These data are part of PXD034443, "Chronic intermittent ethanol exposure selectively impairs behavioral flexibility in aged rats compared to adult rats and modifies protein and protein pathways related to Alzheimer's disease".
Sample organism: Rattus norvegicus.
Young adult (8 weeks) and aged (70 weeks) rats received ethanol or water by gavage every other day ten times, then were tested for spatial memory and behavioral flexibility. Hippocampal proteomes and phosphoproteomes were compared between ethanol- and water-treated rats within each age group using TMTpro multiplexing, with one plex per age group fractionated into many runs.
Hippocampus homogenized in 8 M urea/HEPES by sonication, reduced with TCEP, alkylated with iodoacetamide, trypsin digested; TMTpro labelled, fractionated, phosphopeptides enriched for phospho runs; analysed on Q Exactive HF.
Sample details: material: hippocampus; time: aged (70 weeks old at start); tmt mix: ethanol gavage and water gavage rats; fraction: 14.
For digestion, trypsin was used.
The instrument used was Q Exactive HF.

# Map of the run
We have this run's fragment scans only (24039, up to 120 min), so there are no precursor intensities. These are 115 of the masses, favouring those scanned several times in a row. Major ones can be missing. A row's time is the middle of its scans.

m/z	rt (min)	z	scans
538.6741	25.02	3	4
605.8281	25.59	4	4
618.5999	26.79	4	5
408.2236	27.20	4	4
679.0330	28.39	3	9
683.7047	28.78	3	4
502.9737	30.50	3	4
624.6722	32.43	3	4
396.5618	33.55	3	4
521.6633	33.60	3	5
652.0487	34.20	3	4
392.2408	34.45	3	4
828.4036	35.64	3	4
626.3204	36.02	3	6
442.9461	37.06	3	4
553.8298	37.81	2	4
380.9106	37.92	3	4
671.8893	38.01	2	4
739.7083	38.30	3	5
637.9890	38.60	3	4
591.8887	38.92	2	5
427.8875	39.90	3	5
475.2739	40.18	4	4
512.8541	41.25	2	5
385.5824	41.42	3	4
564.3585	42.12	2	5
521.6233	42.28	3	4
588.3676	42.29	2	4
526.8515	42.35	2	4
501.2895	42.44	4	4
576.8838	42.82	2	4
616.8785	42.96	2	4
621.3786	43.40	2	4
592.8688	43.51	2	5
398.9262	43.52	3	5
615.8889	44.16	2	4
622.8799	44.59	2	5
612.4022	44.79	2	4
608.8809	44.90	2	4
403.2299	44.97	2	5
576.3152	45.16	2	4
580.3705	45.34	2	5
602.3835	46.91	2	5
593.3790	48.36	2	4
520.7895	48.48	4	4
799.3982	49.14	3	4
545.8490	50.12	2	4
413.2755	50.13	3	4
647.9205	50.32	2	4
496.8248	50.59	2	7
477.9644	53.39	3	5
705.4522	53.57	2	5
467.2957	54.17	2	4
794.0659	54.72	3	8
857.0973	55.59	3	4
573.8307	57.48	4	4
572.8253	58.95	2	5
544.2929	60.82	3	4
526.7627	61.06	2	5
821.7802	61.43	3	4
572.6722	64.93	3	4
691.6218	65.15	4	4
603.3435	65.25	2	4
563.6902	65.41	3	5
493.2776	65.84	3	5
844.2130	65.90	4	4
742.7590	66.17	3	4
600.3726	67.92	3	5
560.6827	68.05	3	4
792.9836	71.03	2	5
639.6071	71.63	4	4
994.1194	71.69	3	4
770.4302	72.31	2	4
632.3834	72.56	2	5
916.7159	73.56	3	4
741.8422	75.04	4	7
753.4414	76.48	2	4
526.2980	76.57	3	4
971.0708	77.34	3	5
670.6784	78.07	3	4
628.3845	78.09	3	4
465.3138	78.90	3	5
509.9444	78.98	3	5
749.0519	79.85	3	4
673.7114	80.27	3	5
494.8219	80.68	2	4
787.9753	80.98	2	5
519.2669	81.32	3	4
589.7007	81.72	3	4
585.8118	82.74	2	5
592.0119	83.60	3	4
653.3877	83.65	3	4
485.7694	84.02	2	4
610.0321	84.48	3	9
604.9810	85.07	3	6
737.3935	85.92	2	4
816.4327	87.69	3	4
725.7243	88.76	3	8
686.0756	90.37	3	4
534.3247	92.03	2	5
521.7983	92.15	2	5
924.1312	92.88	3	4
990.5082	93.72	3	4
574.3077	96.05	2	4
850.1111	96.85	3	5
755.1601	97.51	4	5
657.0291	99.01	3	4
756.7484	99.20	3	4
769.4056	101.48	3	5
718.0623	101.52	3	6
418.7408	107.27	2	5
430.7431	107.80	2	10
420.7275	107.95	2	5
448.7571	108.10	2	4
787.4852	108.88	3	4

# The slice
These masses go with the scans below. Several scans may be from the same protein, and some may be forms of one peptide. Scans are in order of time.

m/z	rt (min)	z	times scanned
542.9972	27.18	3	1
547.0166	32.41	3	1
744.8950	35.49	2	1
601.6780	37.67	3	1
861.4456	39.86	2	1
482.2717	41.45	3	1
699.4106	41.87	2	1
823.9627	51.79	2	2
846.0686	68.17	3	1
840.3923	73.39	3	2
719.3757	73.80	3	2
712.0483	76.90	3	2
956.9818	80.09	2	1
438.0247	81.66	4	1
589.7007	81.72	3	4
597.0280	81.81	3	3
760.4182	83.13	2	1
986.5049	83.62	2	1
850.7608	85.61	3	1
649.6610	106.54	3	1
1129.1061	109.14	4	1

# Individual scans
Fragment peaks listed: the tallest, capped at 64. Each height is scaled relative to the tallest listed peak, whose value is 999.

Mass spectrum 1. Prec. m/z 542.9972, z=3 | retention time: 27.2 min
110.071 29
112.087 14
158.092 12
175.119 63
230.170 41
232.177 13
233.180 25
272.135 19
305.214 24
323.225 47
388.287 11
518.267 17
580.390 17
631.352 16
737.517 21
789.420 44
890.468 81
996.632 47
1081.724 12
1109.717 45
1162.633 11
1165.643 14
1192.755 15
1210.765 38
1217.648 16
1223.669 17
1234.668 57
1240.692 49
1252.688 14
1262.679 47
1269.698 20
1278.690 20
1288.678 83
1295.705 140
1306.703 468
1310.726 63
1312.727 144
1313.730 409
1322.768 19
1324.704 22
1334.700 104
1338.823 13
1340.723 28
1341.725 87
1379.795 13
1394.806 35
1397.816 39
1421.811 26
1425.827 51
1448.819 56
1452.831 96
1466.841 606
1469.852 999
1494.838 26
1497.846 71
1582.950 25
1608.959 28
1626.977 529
Ranking: {"(+304.21)-K(+304.21)TGTLTQNR": 0.90}
Interpreted peaks:
  112.09 immonium R-NH3
  158.09 y1-NH3
  175.12 y1
  272.14 y2-NH3
  305.21 intact tag
  518.27 y4
  631.35 y5
  737.52 b1
  789.42 y7
  890.47 y8
  996.63 b4
  1081.72 a5
  1109.72 b5
  1192.76 b6-H2O
  1210.77 b6
  1338.82 b7
  1626.98 parent

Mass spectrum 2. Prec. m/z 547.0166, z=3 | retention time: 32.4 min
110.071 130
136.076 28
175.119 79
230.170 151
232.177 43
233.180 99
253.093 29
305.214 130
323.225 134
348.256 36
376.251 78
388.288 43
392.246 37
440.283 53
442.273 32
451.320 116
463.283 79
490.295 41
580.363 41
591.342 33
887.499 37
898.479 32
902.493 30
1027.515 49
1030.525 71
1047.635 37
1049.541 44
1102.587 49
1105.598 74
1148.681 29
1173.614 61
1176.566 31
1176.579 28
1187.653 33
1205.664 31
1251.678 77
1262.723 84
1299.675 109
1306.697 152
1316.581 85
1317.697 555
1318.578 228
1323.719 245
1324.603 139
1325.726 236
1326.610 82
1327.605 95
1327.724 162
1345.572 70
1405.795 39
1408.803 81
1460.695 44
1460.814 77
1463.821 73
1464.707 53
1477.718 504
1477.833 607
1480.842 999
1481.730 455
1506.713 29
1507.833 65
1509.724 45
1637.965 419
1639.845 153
Ranking: none found

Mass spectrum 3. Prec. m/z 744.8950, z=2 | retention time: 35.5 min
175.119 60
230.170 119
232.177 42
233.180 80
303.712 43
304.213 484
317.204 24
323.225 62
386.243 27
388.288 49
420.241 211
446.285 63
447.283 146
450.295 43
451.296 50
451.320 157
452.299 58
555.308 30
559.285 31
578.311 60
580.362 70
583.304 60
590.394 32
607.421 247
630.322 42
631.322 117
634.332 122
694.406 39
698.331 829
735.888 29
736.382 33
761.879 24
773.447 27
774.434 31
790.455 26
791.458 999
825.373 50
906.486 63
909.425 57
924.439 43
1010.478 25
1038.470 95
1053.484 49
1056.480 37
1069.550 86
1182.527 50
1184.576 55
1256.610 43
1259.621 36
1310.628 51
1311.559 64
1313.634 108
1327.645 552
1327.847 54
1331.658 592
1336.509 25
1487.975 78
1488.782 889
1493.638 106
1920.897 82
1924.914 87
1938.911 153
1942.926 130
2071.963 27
Ranking: no confident match

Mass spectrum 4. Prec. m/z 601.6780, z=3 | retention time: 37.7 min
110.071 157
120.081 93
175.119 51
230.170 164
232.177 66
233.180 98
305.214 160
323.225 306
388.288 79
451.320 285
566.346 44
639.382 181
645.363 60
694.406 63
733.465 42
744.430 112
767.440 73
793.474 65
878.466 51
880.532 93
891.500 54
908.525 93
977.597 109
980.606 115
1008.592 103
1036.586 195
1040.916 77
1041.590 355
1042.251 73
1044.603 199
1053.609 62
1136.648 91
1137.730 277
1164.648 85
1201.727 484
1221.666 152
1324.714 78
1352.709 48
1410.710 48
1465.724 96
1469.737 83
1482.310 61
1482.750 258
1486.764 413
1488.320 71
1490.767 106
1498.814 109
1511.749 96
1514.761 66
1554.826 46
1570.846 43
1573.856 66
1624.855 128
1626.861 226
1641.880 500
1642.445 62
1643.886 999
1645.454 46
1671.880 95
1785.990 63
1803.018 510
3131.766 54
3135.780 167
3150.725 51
Ranking: {"(+304.21)-RNSVFQQGMK(+304.21)": 0.99}
Interpreted peaks:
  120.08 immonium F
  305.21 intact tag
  451.32 y1
  639.38 y3
  645.36 b3-NH3
  744.43 b4-NH3
  767.44 y4
  878.47 y5-NH3
  880.53 a5
  891.50 b5-NH3
  908.53 b5
  1008.59 a6
  1036.59 b6
  1136.65 a7
  1164.65 b7
  1221.67 b8
  1324.71 a9
  1352.71 b9
  1803.02 parent

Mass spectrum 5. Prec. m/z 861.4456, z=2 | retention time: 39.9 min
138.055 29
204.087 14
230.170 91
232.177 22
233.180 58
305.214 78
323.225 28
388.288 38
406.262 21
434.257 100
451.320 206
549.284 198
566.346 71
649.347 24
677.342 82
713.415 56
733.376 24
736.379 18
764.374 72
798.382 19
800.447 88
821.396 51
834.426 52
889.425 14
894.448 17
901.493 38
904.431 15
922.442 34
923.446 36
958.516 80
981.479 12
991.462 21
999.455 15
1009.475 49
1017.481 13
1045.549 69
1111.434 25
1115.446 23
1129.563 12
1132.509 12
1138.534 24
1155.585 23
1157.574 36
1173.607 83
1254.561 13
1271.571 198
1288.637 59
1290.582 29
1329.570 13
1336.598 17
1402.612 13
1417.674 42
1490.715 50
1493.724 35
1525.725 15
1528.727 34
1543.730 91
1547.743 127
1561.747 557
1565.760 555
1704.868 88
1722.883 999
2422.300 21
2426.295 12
Ranking: {"(+304.21)-EDQSGTSFDK(+304.21)": 0.99}
Interpreted peaks:
  305.21 intact tag
  406.26 a1
  434.26 b1
  451.32 y1
  549.28 b2
  566.35 y2
  649.35 a3
  677.34 b3
  713.42 y3
  736.38 a4
  764.37 b4
  800.45 y4
  821.40 b5
  894.45 a6
  901.49 y5
  904.43 b6-H2O
  922.44 b6
  923.45 b6 iso1
  958.52 y6
  981.48 a7
  991.46 b7-H2O
  1009.48 b7
  1045.55 y7
  1138.53 b8-H2O
  1155.59 y8-H2O
  1173.61 y8
  1271.57 b9
  1288.64 y9

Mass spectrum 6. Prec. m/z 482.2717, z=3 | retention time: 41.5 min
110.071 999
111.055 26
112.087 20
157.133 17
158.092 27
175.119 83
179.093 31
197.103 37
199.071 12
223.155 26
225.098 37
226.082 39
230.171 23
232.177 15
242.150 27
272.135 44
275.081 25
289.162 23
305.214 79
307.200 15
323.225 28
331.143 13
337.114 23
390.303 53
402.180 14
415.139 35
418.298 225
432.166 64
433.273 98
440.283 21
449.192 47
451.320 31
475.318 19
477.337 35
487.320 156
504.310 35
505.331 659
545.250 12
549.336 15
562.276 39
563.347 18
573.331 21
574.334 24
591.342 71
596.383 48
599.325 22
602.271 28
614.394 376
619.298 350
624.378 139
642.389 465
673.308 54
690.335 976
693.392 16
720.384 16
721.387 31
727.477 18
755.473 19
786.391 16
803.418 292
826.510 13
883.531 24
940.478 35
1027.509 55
Ranking: {"(+304.21)-LSHIAGLC(+57.02)NR": 0.99}
Interpreted peaks:
  110.07 immonium H
  112.09 immonium R-NH3
  158.09 y1-NH3
  175.12 y1
  225.10 y3^2+
  242.15 int(IAG)
  272.14 y2-NH3
  275.08 int(C(+57.02)N)
  289.16 y2
  305.21 intact tag
  331.14 int(GLC(+57.02))
  390.30 a1
  402.18 int(AGLC(+57.02))
  418.30 b1
  432.17 y3-NH3
  449.19 y3
  477.34 a2
  487.32 b2-H2O
  505.33 b2
  545.25 y4-NH3
  562.28 y4
  602.27 y5-NH3
  614.39 a3
  619.30 y5
  624.38 b3-H2O
  642.39 b3
  673.31 y6-NH3
  690.34 y6
  727.48 a4
  755.47 b4
  786.39 y7-NH3
  803.42 y7
  826.51 b5
  883.53 b6
  940.48 y8
  1027.51 y9

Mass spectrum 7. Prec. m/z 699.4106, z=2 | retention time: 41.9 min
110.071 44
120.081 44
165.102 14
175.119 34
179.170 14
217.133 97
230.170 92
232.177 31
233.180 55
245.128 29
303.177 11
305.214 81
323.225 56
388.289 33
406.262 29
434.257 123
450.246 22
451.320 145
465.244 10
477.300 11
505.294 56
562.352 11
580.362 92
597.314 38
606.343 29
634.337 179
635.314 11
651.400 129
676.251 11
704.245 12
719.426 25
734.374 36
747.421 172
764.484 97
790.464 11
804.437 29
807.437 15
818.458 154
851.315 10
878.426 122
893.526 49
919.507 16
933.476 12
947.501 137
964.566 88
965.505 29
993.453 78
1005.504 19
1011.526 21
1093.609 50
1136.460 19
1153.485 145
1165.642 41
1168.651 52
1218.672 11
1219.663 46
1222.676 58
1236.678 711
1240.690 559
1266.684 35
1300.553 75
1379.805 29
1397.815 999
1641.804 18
Ranking: {"(+304.21)-EAELAEK(+304.21)": 0.99}
Interpreted peaks:
  305.21 intact tag
  406.26 a1
  434.26 b1
  451.32 y1
  477.30 a2
  505.29 b2
  562.35 y2-H2O
  580.36 y2
  606.34 a3
  634.34 b3
  651.40 y3
  719.43 a4
  747.42 b4
  764.48 y4
  790.46 a5
  818.46 b5
  893.53 y5
  919.51 a6
  947.50 b6
  964.57 y6
  1397.82 parent

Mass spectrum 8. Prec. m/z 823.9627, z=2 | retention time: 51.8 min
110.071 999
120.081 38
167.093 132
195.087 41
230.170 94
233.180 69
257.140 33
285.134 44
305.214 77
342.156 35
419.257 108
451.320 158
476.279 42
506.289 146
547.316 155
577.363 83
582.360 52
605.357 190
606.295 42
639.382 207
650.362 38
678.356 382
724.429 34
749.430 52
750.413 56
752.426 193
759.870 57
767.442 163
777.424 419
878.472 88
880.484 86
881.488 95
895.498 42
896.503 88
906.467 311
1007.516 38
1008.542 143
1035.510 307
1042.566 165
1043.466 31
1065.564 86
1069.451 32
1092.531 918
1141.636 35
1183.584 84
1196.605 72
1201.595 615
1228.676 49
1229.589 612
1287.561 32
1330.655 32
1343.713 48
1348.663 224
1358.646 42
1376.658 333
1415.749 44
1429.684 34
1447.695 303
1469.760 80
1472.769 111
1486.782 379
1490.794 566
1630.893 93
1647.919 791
Relative to scan 4, this peptide measures about 156.10 Da lighter. The peaks in common include scan 4's y1, y3 and y4. Shifted by that mass: scan 4's b5 to 752.43 (b4 here), b6 to 880.48 (b5 here), b7 to 1008.54 (b6 here), b8 to 1065.56 (b7 here), b9 to 1196.61 (b8 here).
Ranking: {"(+304.21)-NSVFQQGMK(+304.21)": 0.99}
Interpreted peaks:
  120.08 immonium F
  305.21 intact tag
  419.26 b1
  451.32 y1
  506.29 b2
  577.36 a3
  582.36 y2
  605.36 b3
  639.38 y3
  724.43 a4
  749.43 y4-H2O
  750.41 y4-NH3
  752.43 b4
  767.44 y4
  878.47 y5-NH3
  880.48 b5
  881.49 b5 iso1
  895.50 y5
  1008.54 b6
  1042.57 y6
  1065.56 b7
  1141.64 y7
  1196.61 b8
  1228.68 y8

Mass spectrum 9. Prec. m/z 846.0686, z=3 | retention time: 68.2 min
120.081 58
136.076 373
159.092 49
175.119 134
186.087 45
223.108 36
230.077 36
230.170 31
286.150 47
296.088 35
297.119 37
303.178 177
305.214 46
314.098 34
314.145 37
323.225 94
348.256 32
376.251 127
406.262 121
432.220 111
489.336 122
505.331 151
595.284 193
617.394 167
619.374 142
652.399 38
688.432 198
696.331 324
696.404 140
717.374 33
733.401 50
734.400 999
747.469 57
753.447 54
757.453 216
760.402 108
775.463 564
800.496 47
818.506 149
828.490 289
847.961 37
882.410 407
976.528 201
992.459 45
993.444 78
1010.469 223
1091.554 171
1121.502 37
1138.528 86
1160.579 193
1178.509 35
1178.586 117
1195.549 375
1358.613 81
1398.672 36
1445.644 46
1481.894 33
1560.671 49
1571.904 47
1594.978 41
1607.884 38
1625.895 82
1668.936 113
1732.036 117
Ranking: {"(+304.21)-TVNDLEDSYGQQWTYEQR": 0.99}
Interpreted peaks:
  136.08 immonium Y
  159.09 immonium W
  175.12 y1
  186.09 int(GQ)
  230.08 int(ND)
  286.15 y2-NH3
  303.18 y2
  305.21 intact tag
  314.15 int(GQQ)
  406.26 b1
  432.22 y3
  505.33 b2
  595.28 y4
  619.37 b3
  696.33 y5
  717.37 b4-NH3
  734.40 b4
  882.41 y6
  976.53 b6
  992.46 y7-H2O
  993.44 y7-NH3
  1010.47 y7
  1091.55 b7
  1121.50 y8-NH3
  1138.53 y8
  1160.58 b8-H2O
  1178.59 b8
  1195.55 y9
  1358.61 y10
  1398.67 b10
  1445.64 y11
  1560.67 y12

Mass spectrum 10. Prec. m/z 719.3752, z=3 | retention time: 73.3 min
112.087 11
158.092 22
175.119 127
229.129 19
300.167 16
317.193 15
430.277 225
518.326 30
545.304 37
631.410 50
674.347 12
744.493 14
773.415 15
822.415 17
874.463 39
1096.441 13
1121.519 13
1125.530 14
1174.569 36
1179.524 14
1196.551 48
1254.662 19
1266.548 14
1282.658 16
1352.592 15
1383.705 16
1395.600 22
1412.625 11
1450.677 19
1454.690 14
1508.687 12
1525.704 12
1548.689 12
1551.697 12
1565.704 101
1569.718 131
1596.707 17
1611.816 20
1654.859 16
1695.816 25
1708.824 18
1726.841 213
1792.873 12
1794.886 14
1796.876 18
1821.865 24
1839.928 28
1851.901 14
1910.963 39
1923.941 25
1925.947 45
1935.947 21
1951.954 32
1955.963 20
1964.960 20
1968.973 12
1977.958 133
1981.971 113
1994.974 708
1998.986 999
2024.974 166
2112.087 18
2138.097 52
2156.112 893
Ranking: {"(+304.21)-GVGIISEGNETVEDIAAR with a sodium ion in place of a proton (+21.982 Da) (unlocalised)": 0.90}
Interpreted peaks:
  112.09 immonium R-NH3
  158.09 y1-NH3
  175.12 y1
  229.13 y2-NH3
  300.17 y3-NH3
  317.19 y3
  430.28 y4
  518.33 b3
  545.30 y5
  631.41 b4
  674.35 y6
  744.49 b5
  773.42 y7
  874.46 y8
  1174.57 y11
  1254.66 a10
  1282.66 b10
  1383.71 b11
  1395.60 y13-NH3
  1412.63 y13
  1508.69 y14-NH3
  1525.70 y14
  1611.82 b13
  1695.82 y16
  1708.82 b14-H2O
  1726.84 b14
  1794.89 y17
  1839.93 b15
  1910.96 b16
  1964.96 b17-NH3
  2156.11 parent

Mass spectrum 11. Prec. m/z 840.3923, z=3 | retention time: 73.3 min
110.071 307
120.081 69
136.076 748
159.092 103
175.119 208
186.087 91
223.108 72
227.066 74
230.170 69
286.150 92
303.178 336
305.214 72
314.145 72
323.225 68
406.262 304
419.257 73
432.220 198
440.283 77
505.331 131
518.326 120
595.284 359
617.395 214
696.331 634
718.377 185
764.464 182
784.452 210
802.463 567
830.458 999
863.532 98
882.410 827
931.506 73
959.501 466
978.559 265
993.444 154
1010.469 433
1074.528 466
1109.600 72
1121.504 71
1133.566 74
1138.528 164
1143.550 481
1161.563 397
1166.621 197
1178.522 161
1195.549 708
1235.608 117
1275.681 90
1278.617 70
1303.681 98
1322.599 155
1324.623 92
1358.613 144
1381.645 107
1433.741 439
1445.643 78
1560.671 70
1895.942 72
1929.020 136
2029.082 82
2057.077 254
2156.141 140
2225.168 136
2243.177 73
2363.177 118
Relative to scan 9, this peptide measures about 17.03 Da lighter. The peaks in common include scan 9's y5, y6, y7, y8, y9, y10, y11 and y12. Moved by the same mass: scan 9's b6 to 959.50, b7 to 1074.53, b8 to 1161.56, b10 to 1381.65.
Ranking: {"(+304.21)-TVN(-17.03)DLEDSYGQQWTYEQR": 0.70, "other": 0.30}
Interpreted peaks:
  136.08 immonium Y
  159.09 immonium W
  175.12 y1
  186.09 int(GQ)
  286.15 y2-NH3
  303.18 y2
  305.21 intact tag
  314.15 int(GQQ)
  406.26 b1
  432.22 y3
  505.33 b2
  595.28 y4
  696.33 y5
  802.46 a5
  830.46 b5
  882.41 y6
  931.51 a6
  959.50 b6
  993.44 y7-NH3
  1010.47 y7
  1074.53 b7
  1121.50 y8-NH3
  1133.57 a8
  1138.53 y8
  1143.55 b8-H2O
  1161.56 b8
  1178.52 y9-NH3
  1195.55 y9
  1324.62 b9
  1358.61 y10
  1381.65 b10
  1445.64 y11
  1560.67 y12

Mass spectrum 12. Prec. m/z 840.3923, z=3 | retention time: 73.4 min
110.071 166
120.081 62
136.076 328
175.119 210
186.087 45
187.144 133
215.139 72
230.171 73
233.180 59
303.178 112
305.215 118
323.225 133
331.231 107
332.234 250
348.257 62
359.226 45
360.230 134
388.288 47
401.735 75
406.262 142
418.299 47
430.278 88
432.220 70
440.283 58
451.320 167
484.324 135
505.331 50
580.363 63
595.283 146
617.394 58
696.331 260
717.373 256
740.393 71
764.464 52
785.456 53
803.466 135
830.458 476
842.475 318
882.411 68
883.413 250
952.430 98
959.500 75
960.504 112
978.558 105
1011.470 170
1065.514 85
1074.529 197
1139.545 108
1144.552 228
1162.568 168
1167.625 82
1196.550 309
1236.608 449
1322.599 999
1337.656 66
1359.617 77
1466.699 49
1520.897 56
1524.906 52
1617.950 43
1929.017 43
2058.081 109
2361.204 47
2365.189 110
Relative to scan 9, the neutral mass is about 17.03 Da lighter. Shared peaks include scan 9's b1, b2, y1, y2, y3, y4, y5 and y6. Shifted by that mass: that scan's b4 to 717.37, b6 to 959.50, b7 to 1074.53.
Ranking: {"(+304.21)-TVN(-17.03)DLEDSYGQQWTYEQR": 0.75, "other": 0.25}
Interpreted peaks:
  136.08 immonium Y
  175.12 y1
  303.18 y2
  305.22 intact tag
  406.26 b1
  432.22 y3
  505.33 b2
  595.28 y4
  696.33 y5
  717.37 b4
  830.46 b5
  882.41 y6
  959.50 b6
  1074.53 b7

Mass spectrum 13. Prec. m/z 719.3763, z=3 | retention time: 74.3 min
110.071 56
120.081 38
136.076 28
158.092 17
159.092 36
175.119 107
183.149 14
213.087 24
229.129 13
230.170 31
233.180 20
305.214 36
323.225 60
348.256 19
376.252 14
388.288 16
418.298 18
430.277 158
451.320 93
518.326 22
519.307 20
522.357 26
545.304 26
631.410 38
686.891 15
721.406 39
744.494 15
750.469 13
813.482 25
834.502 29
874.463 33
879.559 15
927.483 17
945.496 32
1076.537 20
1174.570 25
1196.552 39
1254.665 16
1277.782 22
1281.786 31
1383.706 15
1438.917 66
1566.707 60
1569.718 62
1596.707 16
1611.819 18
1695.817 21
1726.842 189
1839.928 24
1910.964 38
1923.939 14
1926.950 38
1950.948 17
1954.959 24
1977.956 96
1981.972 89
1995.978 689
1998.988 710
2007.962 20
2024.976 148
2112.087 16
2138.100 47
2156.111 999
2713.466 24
The same precursor as scan 10. A modification may sit on another residue here, which would move the fragments between the two sites. Shared peaks include that scan's b14, b15, b16, y1, y4, y5, y8 and y16.
Ranking: {"(+304.21)-GVGIISEGNETVEDIAAR plus a sodium ion in place of a proton (+21.982 Da), site not determined": 0.90}
Interpreted peaks:
  158.09 y1-NH3
  175.12 y1
  229.13 y2-NH3
  305.21 intact tag
  430.28 y4
  518.33 b3
  545.30 y5
  631.41 b4
  744.49 b5
  874.46 y8
  1196.55 y11
  1383.71 b11
  1611.82 b13
  1695.82 y16
  1726.84 b14
  1839.93 b15
  1910.96 b16
  2156.11 parent

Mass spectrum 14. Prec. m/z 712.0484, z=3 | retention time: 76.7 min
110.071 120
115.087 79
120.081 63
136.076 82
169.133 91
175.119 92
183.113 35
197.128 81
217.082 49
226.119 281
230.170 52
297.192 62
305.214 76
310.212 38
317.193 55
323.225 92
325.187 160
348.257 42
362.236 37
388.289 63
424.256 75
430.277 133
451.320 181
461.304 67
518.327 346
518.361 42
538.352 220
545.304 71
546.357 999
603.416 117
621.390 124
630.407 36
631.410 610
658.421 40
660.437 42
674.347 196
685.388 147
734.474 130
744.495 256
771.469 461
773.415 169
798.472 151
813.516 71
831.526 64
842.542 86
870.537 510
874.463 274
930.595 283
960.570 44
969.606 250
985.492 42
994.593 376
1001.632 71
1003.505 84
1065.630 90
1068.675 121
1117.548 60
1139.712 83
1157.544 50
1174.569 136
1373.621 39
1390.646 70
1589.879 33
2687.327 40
Relative to scan 10, this peptide measures about 21.98 Da lighter. Shared peaks include scan 10's y1, y3, y4, y5, y6, y7, y8 and y11. Shifted by that mass: that scan's y13 to 1390.65.
Ranking: {"(+304.21)-GVGIISEGNETVEDIAAR": 0.99}
Interpreted peaks:
  175.12 y1
  305.21 intact tag
  317.19 y3
  362.24 b1
  430.28 y4
  461.30 b2
  518.33 b3
  545.30 y5
  603.42 a4
  631.41 b4
  674.35 y6
  744.50 b5
  773.42 y7
  813.52 b6-H2O
  831.53 b6
  874.46 y8
  960.57 b7
  985.49 y9-H2O
  1003.51 y9
  1117.55 y10
  1157.54 y11-NH3
  1174.57 y11
  1373.62 y13-NH3
  1390.65 y13

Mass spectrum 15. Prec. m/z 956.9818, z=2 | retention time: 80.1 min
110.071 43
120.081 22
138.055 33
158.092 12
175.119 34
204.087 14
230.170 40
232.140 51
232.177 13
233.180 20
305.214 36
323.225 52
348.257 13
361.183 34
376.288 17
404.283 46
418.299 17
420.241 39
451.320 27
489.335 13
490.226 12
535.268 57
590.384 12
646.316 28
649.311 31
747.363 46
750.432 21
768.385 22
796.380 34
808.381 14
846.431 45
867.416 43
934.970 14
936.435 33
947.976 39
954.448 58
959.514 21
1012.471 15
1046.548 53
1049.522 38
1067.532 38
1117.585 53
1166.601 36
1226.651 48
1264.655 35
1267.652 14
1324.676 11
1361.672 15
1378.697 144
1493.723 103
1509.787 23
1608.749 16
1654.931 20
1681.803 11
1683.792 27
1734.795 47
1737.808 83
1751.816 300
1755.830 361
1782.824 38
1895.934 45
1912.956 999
Ranking: {"(+304.21)-DDNFASIVTGVEEGR": 0.99}
Interpreted peaks:
  120.08 immonium F
  158.09 y1-NH3
  175.12 y1
  232.14 y2
  305.21 intact tag
  361.18 y3
  420.24 b1
  490.23 y4
  535.27 b2
  646.32 y6
  649.31 b3
  747.36 y7
  768.39 a4
  796.38 b4
  846.43 y8
  867.42 b5
  936.44 b6-H2O
  947.98 parent-H2O^2+
  954.45 b6
  959.51 y9
  1046.55 y10
  1049.52 b7-H2O
  1067.53 b7
  1117.59 y11
  1166.60 b8
  1264.66 y12
  1267.65 b9
  1324.68 b10
  1361.67 y13-NH3
  1378.70 y13
  1493.72 y14
  1912.96 parent

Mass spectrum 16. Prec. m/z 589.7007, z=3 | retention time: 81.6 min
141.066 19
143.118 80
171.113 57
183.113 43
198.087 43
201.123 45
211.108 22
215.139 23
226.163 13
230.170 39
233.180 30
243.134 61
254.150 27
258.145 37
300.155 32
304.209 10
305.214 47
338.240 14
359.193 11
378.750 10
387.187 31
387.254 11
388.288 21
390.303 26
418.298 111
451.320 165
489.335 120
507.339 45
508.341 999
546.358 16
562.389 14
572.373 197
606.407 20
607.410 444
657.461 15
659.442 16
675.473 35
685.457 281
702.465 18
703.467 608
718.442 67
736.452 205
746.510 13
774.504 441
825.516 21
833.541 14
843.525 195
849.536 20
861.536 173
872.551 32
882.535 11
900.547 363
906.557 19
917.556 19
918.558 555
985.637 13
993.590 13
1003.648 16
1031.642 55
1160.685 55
Ranking: {"(+304.21)-IATLASGLEVGK(+304.21)": 0.99}
Interpreted peaks:
  143.12 int(GL-CO)
  171.11 int(GL)
  215.14 int(TL)
  226.16 y1^2+
  243.13 int(LE)
  258.15 int(SGL)
  300.16 int(GLE)
  304.21 y3^2+
  305.21 intact tag
  387.19 int(SGLE)
  390.30 a1
  418.30 b1
  451.32 y1
  489.34 b2
  508.34 y2
  562.39 a3
  572.37 b3-H2O
  607.41 y3
  675.47 a4
  685.46 b4-H2O
  703.47 b4
  718.44 y4-H2O
  736.45 y4
  746.51 a5
  774.50 b5
  833.54 a6
  843.53 b6-H2O
  849.54 y5
  861.54 b6
  900.55 b7-H2O
  906.56 y6
  918.56 b7
  993.59 y7
  1003.65 a8
  1031.64 b8
  1160.69 b9

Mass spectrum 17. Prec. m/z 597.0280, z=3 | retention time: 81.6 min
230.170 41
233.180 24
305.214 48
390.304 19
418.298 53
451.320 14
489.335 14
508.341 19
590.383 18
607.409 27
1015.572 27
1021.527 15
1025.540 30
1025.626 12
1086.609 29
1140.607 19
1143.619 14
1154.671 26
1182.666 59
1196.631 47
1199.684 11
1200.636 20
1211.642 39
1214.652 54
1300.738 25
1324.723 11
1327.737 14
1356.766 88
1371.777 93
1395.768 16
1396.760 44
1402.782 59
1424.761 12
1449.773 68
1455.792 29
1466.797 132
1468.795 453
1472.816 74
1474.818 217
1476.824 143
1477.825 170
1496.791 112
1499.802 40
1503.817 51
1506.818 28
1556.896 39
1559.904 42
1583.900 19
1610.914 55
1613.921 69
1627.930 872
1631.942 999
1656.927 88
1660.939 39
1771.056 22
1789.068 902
Ranking: {"(+304.21)-IATLASGLEVGK(+304.21) plus a sodium ion in place of a proton (+21.982 Da), site not determined": 0.40, "other": 0.60}
Interpreted peaks:
  305.21 intact tag
  390.30 a1
  418.30 b1
  451.32 y1
  489.34 b2
  508.34 y2
  590.38 b3
  607.41 y3
  1015.57 y7
  1086.61 y8
  1154.67 a9
  1182.67 b9
  1199.68 y9
  1300.74 y10
  1371.78 y11
  1789.07 parent

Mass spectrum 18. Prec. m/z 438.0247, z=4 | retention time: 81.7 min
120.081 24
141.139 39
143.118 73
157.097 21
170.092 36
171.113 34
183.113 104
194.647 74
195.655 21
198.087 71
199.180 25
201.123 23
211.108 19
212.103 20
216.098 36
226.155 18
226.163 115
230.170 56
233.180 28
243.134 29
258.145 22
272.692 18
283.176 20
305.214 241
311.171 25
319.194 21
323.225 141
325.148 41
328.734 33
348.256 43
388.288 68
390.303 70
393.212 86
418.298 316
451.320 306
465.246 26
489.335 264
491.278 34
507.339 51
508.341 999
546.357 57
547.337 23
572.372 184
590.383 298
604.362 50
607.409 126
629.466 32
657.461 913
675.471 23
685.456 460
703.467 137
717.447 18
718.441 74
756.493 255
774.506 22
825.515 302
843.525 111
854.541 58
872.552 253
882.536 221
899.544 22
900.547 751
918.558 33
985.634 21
Ranking: no reliable match

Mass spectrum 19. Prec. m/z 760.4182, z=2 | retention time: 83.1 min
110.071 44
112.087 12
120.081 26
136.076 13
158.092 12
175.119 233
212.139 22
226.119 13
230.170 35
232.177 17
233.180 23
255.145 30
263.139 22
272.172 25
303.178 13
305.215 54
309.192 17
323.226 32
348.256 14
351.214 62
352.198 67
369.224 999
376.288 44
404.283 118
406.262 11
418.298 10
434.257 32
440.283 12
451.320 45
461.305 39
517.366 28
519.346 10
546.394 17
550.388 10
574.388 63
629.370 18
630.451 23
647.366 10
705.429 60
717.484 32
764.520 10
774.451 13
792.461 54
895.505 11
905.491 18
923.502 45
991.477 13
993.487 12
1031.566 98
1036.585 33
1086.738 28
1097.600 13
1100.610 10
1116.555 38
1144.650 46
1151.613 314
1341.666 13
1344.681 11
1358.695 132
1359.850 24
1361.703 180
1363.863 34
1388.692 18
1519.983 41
Ranking: {"(+304.21)-VGLMSMIDPPR": 0.99}
Interpreted peaks:
  112.09 immonium R-NH3
  158.09 y1-NH3
  175.12 y1
  255.15 y2-NH3
  272.17 y2
  305.22 intact tag
  351.21 y3-H2O
  352.20 y3-NH3
  369.22 y3
  376.29 a1
  404.28 b1
  461.31 b2
  546.39 a3
  574.39 b3
  705.43 b4
  774.45 b5-H2O
  792.46 b5
  895.51 a6
  905.49 b6-H2O
  923.50 b6
  1036.59 b7
  1116.56 y10
  1151.61 b8

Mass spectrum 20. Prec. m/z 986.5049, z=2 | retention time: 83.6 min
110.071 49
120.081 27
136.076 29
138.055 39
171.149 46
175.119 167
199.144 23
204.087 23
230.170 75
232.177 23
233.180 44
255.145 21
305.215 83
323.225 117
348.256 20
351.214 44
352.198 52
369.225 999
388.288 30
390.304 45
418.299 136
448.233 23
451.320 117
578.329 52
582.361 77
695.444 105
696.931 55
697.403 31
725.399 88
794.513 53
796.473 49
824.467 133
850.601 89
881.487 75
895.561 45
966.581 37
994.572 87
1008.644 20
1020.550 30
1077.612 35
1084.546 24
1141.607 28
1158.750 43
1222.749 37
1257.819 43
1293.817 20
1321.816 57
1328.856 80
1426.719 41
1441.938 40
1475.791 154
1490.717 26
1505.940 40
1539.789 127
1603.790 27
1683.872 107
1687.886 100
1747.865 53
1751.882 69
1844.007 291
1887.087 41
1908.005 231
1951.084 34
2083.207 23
Against scan 19, the neutral mass is about 452.17 Da heavier. Shared peaks include scan 19's y1 and y3. Shifted by that mass: that scan's b8 to 1603.79 (b11 here).
Ranking: {"(+304.21)-LC(+57.02)FVGLM(+15.99)SM(+15.99)IDPPR": 0.99}
Interpreted peaks:
  120.08 immonium F
  175.12 y1
  255.15 y2-NH3
  305.22 intact tag
  351.21 y3-H2O
  352.20 y3-NH3
  369.23 y3
  390.30 a1
  418.30 b1
  578.33 b2
  697.40 a3
  725.40 b3
  796.47 a4
  824.47 b4
  881.49 b5
  966.58 a6
  994.57 b6
  1077.61 b7-CH4SO
  1084.55 y10-CH4SO
  1141.61 b7
  1490.72 y13-CH4SO
  1539.79 b11-CH4SO
  1603.79 b11

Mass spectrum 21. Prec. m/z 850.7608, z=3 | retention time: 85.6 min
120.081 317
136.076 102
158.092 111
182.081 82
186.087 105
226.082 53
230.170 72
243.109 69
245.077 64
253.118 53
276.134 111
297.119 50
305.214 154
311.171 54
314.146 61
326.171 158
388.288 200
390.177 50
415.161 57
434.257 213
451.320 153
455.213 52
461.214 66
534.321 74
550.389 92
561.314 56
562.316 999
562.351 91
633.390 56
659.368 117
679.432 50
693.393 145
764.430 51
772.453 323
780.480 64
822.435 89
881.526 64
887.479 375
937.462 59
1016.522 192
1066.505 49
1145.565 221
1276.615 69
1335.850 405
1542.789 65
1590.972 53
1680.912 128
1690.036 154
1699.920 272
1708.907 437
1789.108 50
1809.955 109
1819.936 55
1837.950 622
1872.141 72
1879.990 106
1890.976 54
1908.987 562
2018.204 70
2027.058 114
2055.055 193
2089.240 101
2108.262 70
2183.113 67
Ranking: {"(+304.21)-EQPLDEEMK(+304.21)EAFQNAY": 0.99}
Interpreted peaks:
  120.08 immonium F
  136.08 immonium Y
  158.09 int(NA-CO)
  182.08 y1
  186.09 int(NA)
  243.11 int(QN)
  245.08 int(DE)
  253.12 y2
  276.13 int(FQ)
  305.21 intact tag
  314.15 int(QNA)
  326.17 int(PLD)
  390.18 int(FQN)
  434.26 b1
  455.21 int(PLDE)
  461.21 int(AFQN)
  534.32 a2
  562.32 b2
  562.35 int(K(+304.21)E)
  633.39 int(K(+304.21)EA)
  659.37 b3
  693.39 int(EMK(+304.21))
  764.43 int(MK(+304.21)EA)
  772.45 b4
  822.44 int(EEMK(+304.21))
  887.48 b5
  1016.52 b6
  1145.57 b7
  1276.62 b8
  1680.91 a9
  1708.91 b9
  1809.96 a10
  1819.94 b10-H2O
  1837.95 b10
  1890.98 b11-H2O
  1908.99 b11

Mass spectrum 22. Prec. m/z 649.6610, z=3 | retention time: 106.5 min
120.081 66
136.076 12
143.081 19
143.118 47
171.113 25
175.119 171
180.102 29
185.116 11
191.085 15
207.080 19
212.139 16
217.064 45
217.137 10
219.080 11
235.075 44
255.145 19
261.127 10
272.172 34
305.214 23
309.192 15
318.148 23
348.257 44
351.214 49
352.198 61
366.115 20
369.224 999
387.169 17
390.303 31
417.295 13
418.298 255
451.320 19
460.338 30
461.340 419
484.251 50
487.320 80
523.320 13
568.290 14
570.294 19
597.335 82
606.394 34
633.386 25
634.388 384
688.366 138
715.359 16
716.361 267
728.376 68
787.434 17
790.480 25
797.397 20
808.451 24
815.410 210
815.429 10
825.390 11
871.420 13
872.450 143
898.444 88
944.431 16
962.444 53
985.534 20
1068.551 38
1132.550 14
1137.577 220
Compared with scan 20, this peptide measures about 25.03 Da lighter. Shared peaks include scan 20's b1, y1 and y3.
Ranking: {"(+304.21)-LC(+47.98)FVGLM(+15.99)SMIDPPR": 0.90}
Interpreted peaks:
  120.08 immonium F
  143.12 int(GL-CO)
  171.11 int(GL)
  175.12 y1
  185.12 y3^2+
  191.09 int(SM-CO)
  207.08 int(M(+15.99)S-CO)
  217.06 int(M(+15.99)S-H2O)
  219.08 int(SM)
  235.08 int(M(+15.99)S)
  255.15 y2-NH3
  261.13 int(LM(+15.99))
  272.17 y2
  305.21 intact tag
  318.15 int(GLM(+15.99))
  351.21 y3-H2O
  352.20 y3-NH3
  366.12 int(M(+15.99)SM)
  369.22 y3
  390.30 a1
  418.30 b1
  484.25 y4
  597.34 y5
  688.37 a3
  716.36 b3
  728.38 y6
  787.43 a4
  797.40 y7-H2O
  815.41 y7
  815.43 b4
  872.45 b5
  898.44 y8-CH4SO
  944.43 y8-H2O
  962.44 y8
  985.53 b6
  1068.55 y10-CH4SO

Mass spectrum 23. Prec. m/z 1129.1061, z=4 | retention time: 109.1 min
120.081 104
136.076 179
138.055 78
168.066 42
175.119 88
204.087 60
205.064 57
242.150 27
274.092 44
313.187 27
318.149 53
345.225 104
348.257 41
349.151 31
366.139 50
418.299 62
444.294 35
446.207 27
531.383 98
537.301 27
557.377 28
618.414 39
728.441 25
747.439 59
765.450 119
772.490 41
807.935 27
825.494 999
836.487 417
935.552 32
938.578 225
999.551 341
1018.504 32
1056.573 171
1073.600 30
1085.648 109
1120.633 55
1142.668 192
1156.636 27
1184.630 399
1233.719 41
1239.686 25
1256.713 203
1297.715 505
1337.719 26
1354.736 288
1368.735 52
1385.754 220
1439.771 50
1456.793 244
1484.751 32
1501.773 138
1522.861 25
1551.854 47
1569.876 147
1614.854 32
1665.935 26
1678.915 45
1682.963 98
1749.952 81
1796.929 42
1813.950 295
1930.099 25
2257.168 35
Ranking: {"(+304.21)-LISM(+15.99)AYGQIGM(+15.99)IQALGGFFSYFVILAENGFLPGNLVGIR": 0.99}
Interpreted peaks:
  120.08 immonium F
  136.08 immonium Y
  175.12 y1
  205.06 int(GM(+15.99))
  242.15 int(QI)
  313.19 int(IQA)
  318.15 int(IGM(+15.99))
  345.23 y3
  349.15 int(YGQ)
  418.30 b1
  444.29 y4
  446.21 int(QIGM(+15.99))
  531.38 b2
  557.38 y5
  618.41 b3
  728.44 y7
  747.44 b4-H2O
  765.45 b4
  772.49 b5-CH4SO
  825.49 y8
  836.49 b5
  935.55 b6-CH4SO
  938.58 y9
  999.55 b6
  1056.57 b7
  1085.65 y10
  1120.63 b8-CH4SO
  1142.67 y11
  1156.64 a8
  1184.63 b8
  1233.72 b9-CH4SO
  1239.69 y12-NH3
  1256.71 y12
  1297.72 b9
  1337.72 b10-NH3
  1354.74 b10
  1368.74 y13-NH3
  1385.75 y13
  1439.77 y14-NH3
  1456.79 y14
  1484.75 b11-NH3
  1501.77 b11
  1551.85 y15-H2O
  1569.88 y15
  1614.85 b12
  1665.94 y16-NH3
  1678.92 b13-CH4SO
  1682.96 y16
  1749.95 b14-CH4SO
  1796.93 b14-NH3
  1813.95 b14

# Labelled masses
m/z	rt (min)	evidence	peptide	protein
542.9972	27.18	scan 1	(+304.21)-K(+304.21)TGTLTQNR	Atp1a3 (or a close relative)
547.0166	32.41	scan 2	unlabelled	-
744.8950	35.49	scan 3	unlabelled	-
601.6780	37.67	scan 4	(+304.21)-RNSVFQQGMK(+304.21)	Atp1a3 (or a close relative)
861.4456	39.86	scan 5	(+304.21)-EDQSGTSFDK(+304.21)	Atp1a3
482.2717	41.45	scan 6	(+304.21)-LSHIAGLC(+57.02)NR	Atp1a3
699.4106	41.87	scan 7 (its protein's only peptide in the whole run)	(+304.21)-EAELAEK(+304.21)	Trim21 (rests on one peptide)
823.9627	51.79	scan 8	(+304.21)-NSVFQQGMK(+304.21)	Atp1a3 (or a close relative)
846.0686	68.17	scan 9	(+304.21)-TVNDLEDSYGQQWTYEQR	Atp1a3
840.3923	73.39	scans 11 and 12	(+304.21)-TVN(-17.03)DLEDSYGQQWTYEQR (uncertain)	Atp1a3, if the peptide is right
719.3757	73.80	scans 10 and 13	(+304.21)-GVGIISEGNETVEDIAAR with a sodium ion in place of a proton (+21.982 Da) (unlocalised)	Atp1a3 (or a close relative)
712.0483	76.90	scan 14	(+304.21)-GVGIISEGNETVEDIAAR	Atp1a3 (or a close relative)
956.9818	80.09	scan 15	(+304.21)-DDNFASIVTGVEEGR	Atp1a3 (or a close relative)
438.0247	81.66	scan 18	unlabelled	-
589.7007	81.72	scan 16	(+304.21)-IATLASGLEVGK(+304.21)	Atp1a3
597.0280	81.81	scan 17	(+304.21)-IATLASGLEVGK(+304.21) with a sodium ion in place of a proton (+21.982 Da) (unlocalised) (only a guess)	Atp1a3, if the peptide is right
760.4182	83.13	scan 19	(+304.21)-VGLMSMIDPPR	Atp1a3 (or a close relative)
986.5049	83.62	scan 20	(+304.21)-LC(+57.02)FVGLM(+15.99)SM(+15.99)IDPPR	Atp1a3 (or a close relative)
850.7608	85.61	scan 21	(+304.21)-EQPLDEEMK(+304.21)EAFQNAY	Atp1a3
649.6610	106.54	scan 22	(+304.21)-LC(+47.98)FVGLM(+15.99)SMIDPPR	Atp1a3 (or a close relative)
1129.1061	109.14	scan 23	(+304.21)-LISM(+15.99)AYGQIGM(+15.99)IQALGGFFSYFVILAENGFLPGNLVGIR	Atp1a3

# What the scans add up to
- Scans 1, 4, 5, 6, 8, 9, 10, 13, 14, 15, 16, 19, 20, 21, 22 and 23: 13 peptides of Sodium/potassium-transporting ATPase subunit alpha-3 (Atp1a3, P06687). These scans cover residues 260-271, 367-375, 394-403, 411-420, 517-532, 573-586, 620-637, 742-756, 839-877, 884-901 and 931-940 of its 1013 residues. 7 of the peptides could also come from a close relative. Scans 11, 12 and 17 may belong here too.